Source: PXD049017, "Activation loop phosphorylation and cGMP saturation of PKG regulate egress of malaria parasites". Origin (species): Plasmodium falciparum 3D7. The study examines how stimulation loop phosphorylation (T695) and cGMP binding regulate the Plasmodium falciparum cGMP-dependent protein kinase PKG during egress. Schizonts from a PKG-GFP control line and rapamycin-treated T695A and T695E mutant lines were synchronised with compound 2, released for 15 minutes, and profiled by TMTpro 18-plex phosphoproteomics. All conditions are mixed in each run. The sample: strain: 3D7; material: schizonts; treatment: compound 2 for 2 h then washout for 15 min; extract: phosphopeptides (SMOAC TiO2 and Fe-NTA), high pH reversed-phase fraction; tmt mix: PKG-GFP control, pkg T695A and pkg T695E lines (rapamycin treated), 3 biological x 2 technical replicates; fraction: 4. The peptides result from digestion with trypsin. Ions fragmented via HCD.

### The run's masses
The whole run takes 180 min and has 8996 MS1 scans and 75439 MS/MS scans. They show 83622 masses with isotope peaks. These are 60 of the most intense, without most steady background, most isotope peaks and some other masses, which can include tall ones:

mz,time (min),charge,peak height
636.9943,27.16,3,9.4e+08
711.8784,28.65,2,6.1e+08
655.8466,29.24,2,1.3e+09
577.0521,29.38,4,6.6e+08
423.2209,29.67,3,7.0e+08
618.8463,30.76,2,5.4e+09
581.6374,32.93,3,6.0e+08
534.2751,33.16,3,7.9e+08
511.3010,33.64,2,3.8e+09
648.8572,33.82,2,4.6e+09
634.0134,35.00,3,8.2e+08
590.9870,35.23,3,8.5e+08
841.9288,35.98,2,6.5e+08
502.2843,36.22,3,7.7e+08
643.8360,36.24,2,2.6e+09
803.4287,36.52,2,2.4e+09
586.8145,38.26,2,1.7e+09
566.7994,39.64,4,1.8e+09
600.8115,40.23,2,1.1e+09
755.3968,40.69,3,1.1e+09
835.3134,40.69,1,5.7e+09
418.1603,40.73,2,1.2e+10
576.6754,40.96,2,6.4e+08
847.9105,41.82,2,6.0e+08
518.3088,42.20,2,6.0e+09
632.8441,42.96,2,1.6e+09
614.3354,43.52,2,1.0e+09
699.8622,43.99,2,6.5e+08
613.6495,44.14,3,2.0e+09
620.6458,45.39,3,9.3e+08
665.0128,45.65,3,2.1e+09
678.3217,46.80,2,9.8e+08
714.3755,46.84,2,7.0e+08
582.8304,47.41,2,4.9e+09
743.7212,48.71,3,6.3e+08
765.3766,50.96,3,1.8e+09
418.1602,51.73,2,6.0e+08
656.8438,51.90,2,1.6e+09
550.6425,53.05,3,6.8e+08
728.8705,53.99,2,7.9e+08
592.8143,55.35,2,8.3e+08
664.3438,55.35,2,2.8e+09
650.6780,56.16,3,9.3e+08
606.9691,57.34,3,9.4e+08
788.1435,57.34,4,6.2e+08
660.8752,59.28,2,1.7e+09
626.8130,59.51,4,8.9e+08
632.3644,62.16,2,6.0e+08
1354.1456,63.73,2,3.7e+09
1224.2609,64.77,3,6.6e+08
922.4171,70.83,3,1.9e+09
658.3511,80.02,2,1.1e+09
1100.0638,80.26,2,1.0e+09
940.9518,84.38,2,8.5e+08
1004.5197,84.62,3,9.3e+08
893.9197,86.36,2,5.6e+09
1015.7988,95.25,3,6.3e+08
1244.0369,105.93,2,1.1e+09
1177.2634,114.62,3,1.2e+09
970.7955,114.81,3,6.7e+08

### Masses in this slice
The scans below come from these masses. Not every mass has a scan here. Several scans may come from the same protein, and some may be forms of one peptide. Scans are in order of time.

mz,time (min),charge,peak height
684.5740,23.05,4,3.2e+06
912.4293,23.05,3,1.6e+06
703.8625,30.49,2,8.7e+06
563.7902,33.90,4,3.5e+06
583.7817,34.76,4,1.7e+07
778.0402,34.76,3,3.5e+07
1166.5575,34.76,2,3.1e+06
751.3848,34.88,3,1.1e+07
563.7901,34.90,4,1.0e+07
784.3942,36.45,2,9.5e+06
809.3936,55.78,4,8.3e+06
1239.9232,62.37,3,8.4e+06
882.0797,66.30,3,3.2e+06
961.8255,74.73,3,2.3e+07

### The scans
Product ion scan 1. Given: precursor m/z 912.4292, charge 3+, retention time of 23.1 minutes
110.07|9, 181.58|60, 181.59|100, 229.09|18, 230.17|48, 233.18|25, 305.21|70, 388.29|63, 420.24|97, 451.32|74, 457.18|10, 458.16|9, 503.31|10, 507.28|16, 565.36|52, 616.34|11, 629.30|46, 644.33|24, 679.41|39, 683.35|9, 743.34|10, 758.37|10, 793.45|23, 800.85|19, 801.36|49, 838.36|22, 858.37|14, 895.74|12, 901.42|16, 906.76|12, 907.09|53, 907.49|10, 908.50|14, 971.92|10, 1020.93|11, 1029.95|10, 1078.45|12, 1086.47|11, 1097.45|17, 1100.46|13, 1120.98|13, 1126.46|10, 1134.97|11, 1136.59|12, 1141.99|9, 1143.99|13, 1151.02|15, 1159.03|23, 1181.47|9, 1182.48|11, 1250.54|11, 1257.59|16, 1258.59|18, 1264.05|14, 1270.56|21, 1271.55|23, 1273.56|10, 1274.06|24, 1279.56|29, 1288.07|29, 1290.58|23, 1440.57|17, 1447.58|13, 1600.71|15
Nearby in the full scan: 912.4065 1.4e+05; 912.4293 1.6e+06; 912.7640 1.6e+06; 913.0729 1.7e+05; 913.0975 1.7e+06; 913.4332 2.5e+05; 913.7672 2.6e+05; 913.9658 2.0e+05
Peak identities: y1 (451.32) | y2 (565.36) | y3 (679.41) | y4 (793.45) | y5 (907.49) | b1 (420.24) | b2 (507.28) | b3 (644.33) | b4 (758.37) | b8 (1257.59) | b8 2+ (629.30) | b10 2+ (743.34) | b11 (1600.71) | b11 2+ (800.85) | b14 2+ (971.92) | a3 (616.34) | int. NNNN (457.18) | int. NNDN (458.16) | imm. H (110.07) | cleaved tag (305.21) | b8 isotope (1258.59)
Possible peptides:
1. [+304.2071]-DSHNRNNDNNDNNNNNNK[+304.2071] [high, 99%]

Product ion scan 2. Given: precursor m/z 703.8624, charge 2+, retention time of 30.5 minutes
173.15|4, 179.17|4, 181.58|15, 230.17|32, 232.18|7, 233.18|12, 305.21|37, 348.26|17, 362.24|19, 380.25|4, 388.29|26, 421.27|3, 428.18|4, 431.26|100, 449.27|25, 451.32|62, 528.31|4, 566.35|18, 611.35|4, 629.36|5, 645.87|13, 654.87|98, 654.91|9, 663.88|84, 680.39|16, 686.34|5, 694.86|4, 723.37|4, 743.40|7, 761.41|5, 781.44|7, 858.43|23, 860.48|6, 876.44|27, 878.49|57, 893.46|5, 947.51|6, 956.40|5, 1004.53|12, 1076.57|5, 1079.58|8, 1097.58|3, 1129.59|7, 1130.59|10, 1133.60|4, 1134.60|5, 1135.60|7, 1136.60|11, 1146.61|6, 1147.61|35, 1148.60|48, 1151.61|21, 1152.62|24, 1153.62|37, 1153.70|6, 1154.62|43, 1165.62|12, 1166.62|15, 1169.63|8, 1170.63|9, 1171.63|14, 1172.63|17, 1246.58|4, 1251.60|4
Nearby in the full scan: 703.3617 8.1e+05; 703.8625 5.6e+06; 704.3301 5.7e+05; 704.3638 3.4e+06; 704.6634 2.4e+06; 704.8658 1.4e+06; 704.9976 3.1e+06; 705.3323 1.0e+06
Peak identities: y1 (451.32) | y2 (566.35) | y3 (680.39) | y4 (781.44) | y5 (878.49) | b1 (362.24) | b6 (956.40) | y5-H2O (860.48) | y6-H3PO4 (947.51) | b2-H3PO4 (431.26) | b3-H3PO4 (528.31) | b4-H3PO4 (629.36) | b5-H3PO4 (743.40) | b6-H3PO4 (858.43) | precursor-H3PO4 2+ (654.87) | precursor-H2O 2+ (694.86) | int. PTND (428.18) | cleaved tag (305.21)
Possible peptides:
1. [+304.2071]-GS[+79.9663]PTNDK[+304.2071] [high, 99%]

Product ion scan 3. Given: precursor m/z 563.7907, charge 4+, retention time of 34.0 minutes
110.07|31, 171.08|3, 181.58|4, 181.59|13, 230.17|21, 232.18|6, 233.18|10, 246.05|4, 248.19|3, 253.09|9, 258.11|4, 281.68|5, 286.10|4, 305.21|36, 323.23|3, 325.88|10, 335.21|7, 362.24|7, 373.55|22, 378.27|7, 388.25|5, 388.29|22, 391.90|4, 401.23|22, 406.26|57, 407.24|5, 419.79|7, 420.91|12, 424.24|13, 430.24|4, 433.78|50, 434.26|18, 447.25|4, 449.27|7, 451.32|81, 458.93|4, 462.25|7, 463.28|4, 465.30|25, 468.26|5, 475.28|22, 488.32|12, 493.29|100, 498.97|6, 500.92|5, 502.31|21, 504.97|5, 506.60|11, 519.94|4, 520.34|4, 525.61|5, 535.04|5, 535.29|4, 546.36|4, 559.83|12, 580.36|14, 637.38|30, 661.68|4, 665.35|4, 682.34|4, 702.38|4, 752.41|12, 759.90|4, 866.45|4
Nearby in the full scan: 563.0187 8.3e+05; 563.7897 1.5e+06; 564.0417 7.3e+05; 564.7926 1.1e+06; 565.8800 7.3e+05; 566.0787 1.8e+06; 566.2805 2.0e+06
Peak identities: y1 (451.32) | y2 (580.36) | y3 (637.38) | y4 (752.41) | y5 (866.45) | b1 (434.26) | b2 2+ (433.78) | b3 2+ (502.31) | b3 3+ (335.21) | b4 2+ (559.83) | b4 3+ (373.55) | b5 3+ (407.24) | y2-H2O 2+ (281.68) | a1 (406.26) | int. HD (253.09) | imm. H (110.07) | cleaved tag (305.21)
Possible peptides:
1. [+304.2071]-EK[+304.2071]HDTS[+79.9663]NDGEK[+304.2071] [low, 60%]
2. [+304.2071]-EK[+304.2071]HDT[+79.9663]SNDGEK[+304.2071] [very low, 35%]

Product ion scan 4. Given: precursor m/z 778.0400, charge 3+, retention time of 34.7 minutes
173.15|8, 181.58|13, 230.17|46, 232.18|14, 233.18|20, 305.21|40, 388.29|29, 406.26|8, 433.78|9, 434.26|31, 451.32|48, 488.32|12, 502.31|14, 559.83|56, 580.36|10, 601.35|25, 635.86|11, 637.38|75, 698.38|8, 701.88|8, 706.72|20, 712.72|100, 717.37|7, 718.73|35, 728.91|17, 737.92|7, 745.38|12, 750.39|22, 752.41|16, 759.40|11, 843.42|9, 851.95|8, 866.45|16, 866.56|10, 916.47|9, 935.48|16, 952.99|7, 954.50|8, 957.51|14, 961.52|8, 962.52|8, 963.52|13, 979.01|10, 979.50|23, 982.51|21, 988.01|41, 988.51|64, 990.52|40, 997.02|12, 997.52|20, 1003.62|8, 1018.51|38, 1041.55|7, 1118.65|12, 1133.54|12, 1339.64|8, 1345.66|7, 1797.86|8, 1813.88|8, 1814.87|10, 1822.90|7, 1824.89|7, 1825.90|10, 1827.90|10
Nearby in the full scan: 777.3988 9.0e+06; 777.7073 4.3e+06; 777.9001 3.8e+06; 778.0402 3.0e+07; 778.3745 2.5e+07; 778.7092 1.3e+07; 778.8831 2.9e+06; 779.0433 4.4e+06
Peak identities: y1 (451.32) | y2 (580.36) | y3 (637.38) | y4 (752.41) | y5 (866.45) | b1 (434.26) | b2 (866.56) | b2 2+ (433.78) | b3 (1003.62) | b3 2+ (502.31) | b4 (1118.65) | b4 2+ (559.83) | y6-H3PO4 (935.48) | b5-H3PO4 2+ (601.35) | a1 (406.26) | precursor-H3PO4 3+ (745.38) | cleaved tag (305.21)
Possible peptides:
1. [+304.2071]-EK[+304.2071]HDT[+79.9663]S[+79.9663]NDGEK[+304.2071] [high, 99%]

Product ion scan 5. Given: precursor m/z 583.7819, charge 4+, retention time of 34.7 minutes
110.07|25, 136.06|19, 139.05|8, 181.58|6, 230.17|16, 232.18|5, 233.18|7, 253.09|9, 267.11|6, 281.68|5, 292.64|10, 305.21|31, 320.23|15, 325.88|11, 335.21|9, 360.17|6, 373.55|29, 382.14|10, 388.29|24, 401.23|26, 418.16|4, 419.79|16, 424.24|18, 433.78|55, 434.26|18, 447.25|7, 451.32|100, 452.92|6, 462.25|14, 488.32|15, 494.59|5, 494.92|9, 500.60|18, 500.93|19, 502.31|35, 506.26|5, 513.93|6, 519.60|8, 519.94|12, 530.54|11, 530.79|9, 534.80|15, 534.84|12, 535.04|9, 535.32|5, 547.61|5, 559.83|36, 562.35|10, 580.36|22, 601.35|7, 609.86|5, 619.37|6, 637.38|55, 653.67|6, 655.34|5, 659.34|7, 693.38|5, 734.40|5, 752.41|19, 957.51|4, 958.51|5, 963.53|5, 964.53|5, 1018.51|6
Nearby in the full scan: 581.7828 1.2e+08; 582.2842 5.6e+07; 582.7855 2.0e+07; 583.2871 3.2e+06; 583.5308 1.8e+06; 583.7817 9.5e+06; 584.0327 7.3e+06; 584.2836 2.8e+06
The same neutral mass as scan 4, in a different charge state and at about the same time. Shared peaks include scan 4's b1, b2 2+, b3 2+, b4 2+, y1, y2, y3 and y4.
Peak identities: y1 (451.32) | y2 (580.36) | y3 (637.38) | y4 (752.41) | b1 (434.26) | b2 2+ (433.78) | b3 2+ (502.31) | b3 3+ (335.21) | b4 2+ (559.83) | b4 3+ (373.55) | y2-H2O (562.35) | y2-H2O 2+ (281.68) | y3-H2O (619.37) | y4-H2O (734.40) | b5-H3PO4 2+ (601.35) | int. HD (253.09) | imm. H (110.07) | cleaved tag (305.21)
Possible peptides:
1. [+304.2071]-EK[+304.2071]HDT[+79.9663]S[+79.9663]NDGEK[+304.2071] [high, 99%]

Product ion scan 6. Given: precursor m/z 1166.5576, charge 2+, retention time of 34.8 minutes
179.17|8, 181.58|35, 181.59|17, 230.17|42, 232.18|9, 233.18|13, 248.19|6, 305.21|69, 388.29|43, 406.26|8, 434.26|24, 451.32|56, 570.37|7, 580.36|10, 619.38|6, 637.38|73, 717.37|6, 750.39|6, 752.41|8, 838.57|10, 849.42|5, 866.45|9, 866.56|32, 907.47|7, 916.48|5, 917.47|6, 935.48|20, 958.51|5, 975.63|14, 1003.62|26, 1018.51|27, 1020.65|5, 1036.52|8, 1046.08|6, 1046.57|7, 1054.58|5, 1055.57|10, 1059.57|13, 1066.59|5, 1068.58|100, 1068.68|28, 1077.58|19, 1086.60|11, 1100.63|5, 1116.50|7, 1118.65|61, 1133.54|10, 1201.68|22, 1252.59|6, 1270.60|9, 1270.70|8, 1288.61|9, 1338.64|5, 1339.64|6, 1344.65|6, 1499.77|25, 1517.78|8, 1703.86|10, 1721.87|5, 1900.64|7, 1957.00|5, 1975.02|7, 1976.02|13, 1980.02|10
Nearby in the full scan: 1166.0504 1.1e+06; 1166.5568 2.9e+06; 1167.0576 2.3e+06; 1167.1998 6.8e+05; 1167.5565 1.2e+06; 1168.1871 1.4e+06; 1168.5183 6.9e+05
The same neutral mass as scan 5, in a different charge state and at about the same time. Shared peaks include scan 5's b1, y1, y2, y3 and y4.
Peak identities: y1 (451.32) | y2 (580.36) | y3 (637.38) | y4 (752.41) | y5 (866.45) | b1 (434.26) | b2 (866.56) | b3 (1003.62) | b4 (1118.65) | y3-H2O (619.38) | y5-NH3 (849.42) | y6-H3PO4 (935.48) | y7-H3PO4 (1116.50) | b4-H2O (1100.63) | b5-H3PO4 (1201.68) | a1 (406.26) | a2 (838.57) | a3 (975.63) | cleaved tag (305.21)
Possible peptides:
1. [+304.2071]-EK[+304.2071]HDT[+79.9663]S[+79.9663]NDGEK[+304.2071] [high, 99%]

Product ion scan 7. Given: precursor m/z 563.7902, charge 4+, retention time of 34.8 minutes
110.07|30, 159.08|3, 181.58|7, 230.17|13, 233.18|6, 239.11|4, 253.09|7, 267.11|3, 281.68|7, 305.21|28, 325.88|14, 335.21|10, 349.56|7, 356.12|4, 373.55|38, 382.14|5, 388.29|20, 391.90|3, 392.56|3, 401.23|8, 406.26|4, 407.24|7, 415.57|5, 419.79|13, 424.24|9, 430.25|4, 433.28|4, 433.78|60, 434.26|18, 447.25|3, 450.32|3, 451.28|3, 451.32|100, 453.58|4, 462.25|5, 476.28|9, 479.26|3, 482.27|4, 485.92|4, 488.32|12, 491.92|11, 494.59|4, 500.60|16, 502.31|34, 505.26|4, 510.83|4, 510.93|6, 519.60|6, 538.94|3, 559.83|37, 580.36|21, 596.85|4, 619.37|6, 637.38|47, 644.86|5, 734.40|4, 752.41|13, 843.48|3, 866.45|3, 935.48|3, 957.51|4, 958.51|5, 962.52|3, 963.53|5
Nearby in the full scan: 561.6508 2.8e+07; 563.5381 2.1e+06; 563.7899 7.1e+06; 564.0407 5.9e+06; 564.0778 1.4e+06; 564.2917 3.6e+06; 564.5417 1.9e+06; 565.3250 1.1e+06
Against scan 4, this peptide measures about 79.97 Da lighter. Recurring here: that scan's b2 2+, b3 2+, b4 2+, y1, y2, y3, y4 and y5.
Peak identities: y1 (451.32) | y2 (580.36) | y3 (637.38) | y4 (752.41) | y5 (866.45) | b1 (434.26) | b2 2+ (433.78) | b3 2+ (502.31) | b3 3+ (335.21) | b4 2+ (559.83) | b4 3+ (373.55) | b5 3+ (407.24) | y2-H2O 2+ (281.68) | y3-H2O (619.37) | y4-H2O (734.40) | y6-H3PO4 (935.48) | b6-H3PO4 2+ (644.86) | a1 (406.26) | int. HD (253.09) | imm. H (110.07) | cleaved tag (305.21)
Possible peptides:
1. [+304.2071]-EK[+304.2071]HDTS[+79.9663]NDGEK[+304.2071] [medium, 80%]
2. [+304.2071]-EK[+304.2071]HDT[+79.9663]SNDGEK[+304.2071] [very low, 20%]

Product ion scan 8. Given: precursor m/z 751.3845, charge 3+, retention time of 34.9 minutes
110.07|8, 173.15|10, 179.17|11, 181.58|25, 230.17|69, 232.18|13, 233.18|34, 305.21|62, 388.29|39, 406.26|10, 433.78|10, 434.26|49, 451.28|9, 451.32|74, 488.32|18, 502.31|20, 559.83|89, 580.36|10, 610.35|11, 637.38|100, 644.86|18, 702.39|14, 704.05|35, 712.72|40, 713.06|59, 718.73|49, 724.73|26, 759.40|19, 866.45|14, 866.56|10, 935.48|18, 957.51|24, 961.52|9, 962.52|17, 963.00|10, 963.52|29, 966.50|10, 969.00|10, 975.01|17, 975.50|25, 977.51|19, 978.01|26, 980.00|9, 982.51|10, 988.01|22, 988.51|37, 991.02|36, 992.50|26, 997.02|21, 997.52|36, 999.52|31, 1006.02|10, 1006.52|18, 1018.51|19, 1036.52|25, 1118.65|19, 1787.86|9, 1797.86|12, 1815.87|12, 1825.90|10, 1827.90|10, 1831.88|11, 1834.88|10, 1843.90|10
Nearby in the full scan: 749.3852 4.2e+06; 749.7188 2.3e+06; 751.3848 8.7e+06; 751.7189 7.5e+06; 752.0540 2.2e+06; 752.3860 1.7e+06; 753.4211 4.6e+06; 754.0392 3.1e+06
Relative to scan 4, this peptide measures about 79.97 Da lighter. Recurring here: scan 4's b2 2+, b3 2+, b4, b4 2+, y1, y2, y3 and y5.
Peak identities: y1 (451.32) | y2 (580.36) | y3 (637.38) | y5 (866.45) | b1 (434.26) | b2 (866.56) | b2 2+ (433.78) | b3 2+ (502.31) | b4 (1118.65) | b4 2+ (559.83) | b5 2+ (610.35) | y6-H3PO4 (935.48) | y7-H3PO4 (1036.52) | b6-H3PO4 2+ (644.86) | b8-H3PO4 2+ (759.40) | a1 (406.26) | precursor-H3PO4 3+ (718.73) | imm. H (110.07) | cleaved tag (305.21)
Possible peptides:
1. [+304.2071]-EK[+304.2071]HDTS[+79.9663]NDGEK[+304.2071] [high, 99%]

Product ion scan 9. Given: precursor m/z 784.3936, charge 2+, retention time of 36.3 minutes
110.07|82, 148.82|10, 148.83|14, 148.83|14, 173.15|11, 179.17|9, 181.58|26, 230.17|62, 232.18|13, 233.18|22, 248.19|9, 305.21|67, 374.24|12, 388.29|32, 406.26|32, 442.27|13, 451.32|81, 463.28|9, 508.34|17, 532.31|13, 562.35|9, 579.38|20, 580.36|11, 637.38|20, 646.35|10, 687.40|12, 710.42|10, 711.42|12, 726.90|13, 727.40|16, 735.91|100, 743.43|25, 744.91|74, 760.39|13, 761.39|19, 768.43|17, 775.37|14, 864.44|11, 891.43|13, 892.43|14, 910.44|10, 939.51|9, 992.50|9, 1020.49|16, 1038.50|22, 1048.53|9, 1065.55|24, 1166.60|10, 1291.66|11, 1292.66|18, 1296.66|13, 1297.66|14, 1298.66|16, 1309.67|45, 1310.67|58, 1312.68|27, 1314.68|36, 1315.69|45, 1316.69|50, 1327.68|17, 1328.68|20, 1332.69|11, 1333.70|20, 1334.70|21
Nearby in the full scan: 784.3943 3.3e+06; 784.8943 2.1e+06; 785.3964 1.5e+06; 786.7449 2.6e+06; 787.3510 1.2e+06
Peak identities: y1 (451.32) | y2 (579.38) | y3 (710.42) | b1 (406.26) | b2 (463.28) | y2-NH3 (562.35) | b3-H3PO4 (532.31) | b4-H3PO4 (646.35) | b5-H3PO4 (760.39) | b6-H3PO4 (891.43) | cleaved tag (305.21) | b6-H3PO4 isotope (892.43)
Possible peptides:
1. [+304.2071]-TGS[+79.9663]NNMQK[+304.2071] [fairly high, 90%]

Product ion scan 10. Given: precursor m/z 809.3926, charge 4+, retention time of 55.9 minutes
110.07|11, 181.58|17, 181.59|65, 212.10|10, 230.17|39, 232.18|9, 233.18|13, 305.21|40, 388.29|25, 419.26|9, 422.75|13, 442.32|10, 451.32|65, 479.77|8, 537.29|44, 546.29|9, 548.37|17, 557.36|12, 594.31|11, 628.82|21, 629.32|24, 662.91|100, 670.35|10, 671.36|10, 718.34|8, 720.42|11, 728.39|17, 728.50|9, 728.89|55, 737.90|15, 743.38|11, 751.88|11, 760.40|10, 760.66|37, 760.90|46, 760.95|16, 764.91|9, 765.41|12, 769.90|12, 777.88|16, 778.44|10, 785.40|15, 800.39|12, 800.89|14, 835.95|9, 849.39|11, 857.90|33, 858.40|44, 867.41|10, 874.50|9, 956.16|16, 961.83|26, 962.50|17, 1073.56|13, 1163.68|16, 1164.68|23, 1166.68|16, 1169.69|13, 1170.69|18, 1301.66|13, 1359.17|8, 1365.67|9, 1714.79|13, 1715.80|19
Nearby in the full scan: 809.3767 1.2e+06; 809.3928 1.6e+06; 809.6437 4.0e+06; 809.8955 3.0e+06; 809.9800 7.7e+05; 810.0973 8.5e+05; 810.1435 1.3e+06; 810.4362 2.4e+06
Peak identities: y1 (451.32) | y2 2+ (442.32) | y4 2+ (557.36) | y6 2+ (662.91) | y7 2+ (720.42) | y16 3+ (858.40) | b5-H3PO4 2+ (422.75) | b6-H3PO4 2+ (479.77) | b7-H3PO4 (1073.56) | b7-H3PO4 2+ (537.29) | b8-H3PO4 2+ (594.31) | int. PNTEK[+304.2071] (874.50) | cleaved tag (305.21)
Possible peptides:
1. [+304.2071]-RNSLS[+79.9663]NDNS[+79.9663]LDDDPNTEK[+304.2071]K[+304.2071] [medium, 80%]
2. [+304.2071]-RNS[+79.9663]LSNDNS[+79.9663]LDDDPNTEK[+304.2071]K[+304.2071] [very low, 15%]

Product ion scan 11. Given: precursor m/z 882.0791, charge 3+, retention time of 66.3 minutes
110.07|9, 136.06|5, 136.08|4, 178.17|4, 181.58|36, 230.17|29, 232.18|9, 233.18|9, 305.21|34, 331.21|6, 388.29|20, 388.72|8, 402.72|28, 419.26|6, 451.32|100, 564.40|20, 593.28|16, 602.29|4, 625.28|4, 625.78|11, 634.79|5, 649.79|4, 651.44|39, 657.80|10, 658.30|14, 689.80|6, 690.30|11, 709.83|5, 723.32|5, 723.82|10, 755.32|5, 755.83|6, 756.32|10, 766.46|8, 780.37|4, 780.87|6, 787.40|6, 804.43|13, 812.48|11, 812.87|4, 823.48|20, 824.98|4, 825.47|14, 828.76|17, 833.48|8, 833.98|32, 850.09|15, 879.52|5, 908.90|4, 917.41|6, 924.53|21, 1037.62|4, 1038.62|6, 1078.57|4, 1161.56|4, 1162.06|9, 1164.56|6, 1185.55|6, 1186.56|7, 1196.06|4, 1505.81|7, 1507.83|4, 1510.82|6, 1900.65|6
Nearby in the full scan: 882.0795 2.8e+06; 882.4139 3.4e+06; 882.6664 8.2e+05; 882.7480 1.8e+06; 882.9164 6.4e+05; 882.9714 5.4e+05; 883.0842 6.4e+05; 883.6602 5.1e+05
Peak identities: y1 (451.32) | y2 (564.40) | y3 (651.44) | y4 (766.46) | y5 (823.48) | y6 (924.53) | y7 (1037.62) | b1 (419.26) | b4 (804.43) | b4 2+ (402.72) | b4-NH3 (787.40) | b8-H3PO4 2+ (625.28) | b9-H3PO4 2+ (689.80) | b10-H3PO4 2+ (755.32) | cleaved tag (305.21) | b10-H3PO4 2+ isotope (755.83)
Possible peptides:
1. [+304.2071]-NRNDM[+15.9949]S[+79.9663]NDEMLTGDSIK[+304.2071] [high, 99%]

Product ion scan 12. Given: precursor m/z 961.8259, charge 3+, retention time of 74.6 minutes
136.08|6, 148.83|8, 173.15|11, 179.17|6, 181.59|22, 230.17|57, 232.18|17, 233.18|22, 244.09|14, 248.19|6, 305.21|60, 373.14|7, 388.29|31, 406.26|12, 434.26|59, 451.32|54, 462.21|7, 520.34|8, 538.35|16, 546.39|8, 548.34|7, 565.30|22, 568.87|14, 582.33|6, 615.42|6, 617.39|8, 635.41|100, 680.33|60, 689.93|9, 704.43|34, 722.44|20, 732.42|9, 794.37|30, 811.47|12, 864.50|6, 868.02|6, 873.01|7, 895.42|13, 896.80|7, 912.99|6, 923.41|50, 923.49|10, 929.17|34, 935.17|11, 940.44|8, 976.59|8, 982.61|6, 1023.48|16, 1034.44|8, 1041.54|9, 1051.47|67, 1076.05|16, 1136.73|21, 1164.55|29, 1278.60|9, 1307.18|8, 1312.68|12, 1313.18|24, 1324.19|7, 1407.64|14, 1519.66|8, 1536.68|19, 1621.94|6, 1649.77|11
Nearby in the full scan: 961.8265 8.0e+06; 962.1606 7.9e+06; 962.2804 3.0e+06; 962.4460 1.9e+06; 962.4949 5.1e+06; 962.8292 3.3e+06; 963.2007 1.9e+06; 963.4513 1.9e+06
Peak identities: y1 (451.32) | y2 (538.35) | y3 (635.41) | b1 (434.26) | b2 (565.30) | b3 (680.33) | b4 (794.37) | b5 (923.41) | b6 (1051.47) | b7 (1164.55) | b8 (1278.60) | b9 (1407.64) | b10 (1536.68) | b11 (1649.77) | b12 2+ (1041.54) | y2-H2O (520.34) | y3-H2O (617.39) | y4-H3PO4 (704.43) | y5-H3PO4 (1136.73) | y5-H3PO4 2+ (568.87) | y7-H3PO4 2+ (689.93) | y9-H3PO4 (1621.94) | y9-H3PO4 2+ (811.47) | y10-H3PO4 2+ (868.02) | b6-NH3 (1034.44) | b10-NH3 (1519.66) | b13-H3PO4 2+ (1076.05) | a1 (406.26) | a5 (895.42) | a6 (1023.48) | precursor-H3PO4 3+ (929.17) | int. NE (244.09) | int. NEE (373.14) | int. IK[+304.2071] (546.39) | cleaved tag (305.21)
Possible peptides:
1. [+304.2071]-EMDNEQINEEIK[+304.2071]S[+79.9663]PSK[+304.2071] [high, 99%]

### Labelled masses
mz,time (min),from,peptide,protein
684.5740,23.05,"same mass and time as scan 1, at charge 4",[+304.2071]-DSHNRNNDNNDNNNNNNK[+304.2071],"WD repeat-containing protein, putative (Q8I5D0)"
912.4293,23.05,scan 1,[+304.2071]-DSHNRNNDNNDNNNNNNK[+304.2071],"WD repeat-containing protein, putative (Q8I5D0)"
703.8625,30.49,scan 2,[+304.2071]-GS[+79.9663]PTNDK[+304.2071],"WD repeat-containing protein, putative (Q8I5D0)"
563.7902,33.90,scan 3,[+304.2071]-EK[+304.2071]HDTS[+79.9663]NDGEK[+304.2071] (site uncertain),"WD repeat-containing protein, putative (Q8I5D0)"
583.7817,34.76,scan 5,[+304.2071]-EK[+304.2071]HDT[+79.9663]S[+79.9663]NDGEK[+304.2071],"WD repeat-containing protein, putative (Q8I5D0)"
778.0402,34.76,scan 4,[+304.2071]-EK[+304.2071]HDT[+79.9663]S[+79.9663]NDGEK[+304.2071],"WD repeat-containing protein, putative (Q8I5D0)"
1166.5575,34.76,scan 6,[+304.2071]-EK[+304.2071]HDT[+79.9663]S[+79.9663]NDGEK[+304.2071],"WD repeat-containing protein, putative (Q8I5D0)"
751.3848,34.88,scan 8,[+304.2071]-EK[+304.2071]HDTS[+79.9663]NDGEK[+304.2071],"WD repeat-containing protein, putative (Q8I5D0)"
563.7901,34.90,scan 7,[+304.2071]-EK[+304.2071]HDTS[+79.9663]NDGEK[+304.2071] (site uncertain),"WD repeat-containing protein, putative (Q8I5D0)"
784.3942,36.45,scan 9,[+304.2071]-TGS[+79.9663]NNMQK[+304.2071],"WD repeat-containing protein, putative (Q8I5D0)"
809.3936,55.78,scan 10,[+304.2071]-RNSLS[+79.9663]NDNS[+79.9663]LDDDPNTEK[+304.2071]K[+304.2071] (site uncertain),"WD repeat-containing protein, putative (Q8I5D0)"
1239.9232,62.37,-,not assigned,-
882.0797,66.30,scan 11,[+304.2071]-NRNDM[+15.9949]S[+79.9663]NDEMLTGDSIK[+304.2071],"WD repeat-containing protein, putative (Q8I5D0)"
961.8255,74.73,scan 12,[+304.2071]-EMDNEQINEEIK[+304.2071]S[+79.9663]PSK[+304.2071],"WD repeat-containing protein, putative (Q8I5D0)"

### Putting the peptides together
- Scans 1, 2, 3, 4, 5, 6, 7, 8, 9, 10, 11 and 12: 7 peptides of WD repeat-containing protein, putative (PF3D7_1228800, Q8I5D0). These scans cover residues 873-890, 971-989, 1073-1089, 1326-1332, 1430-1445 and 1591-1609 of its 3209 residues.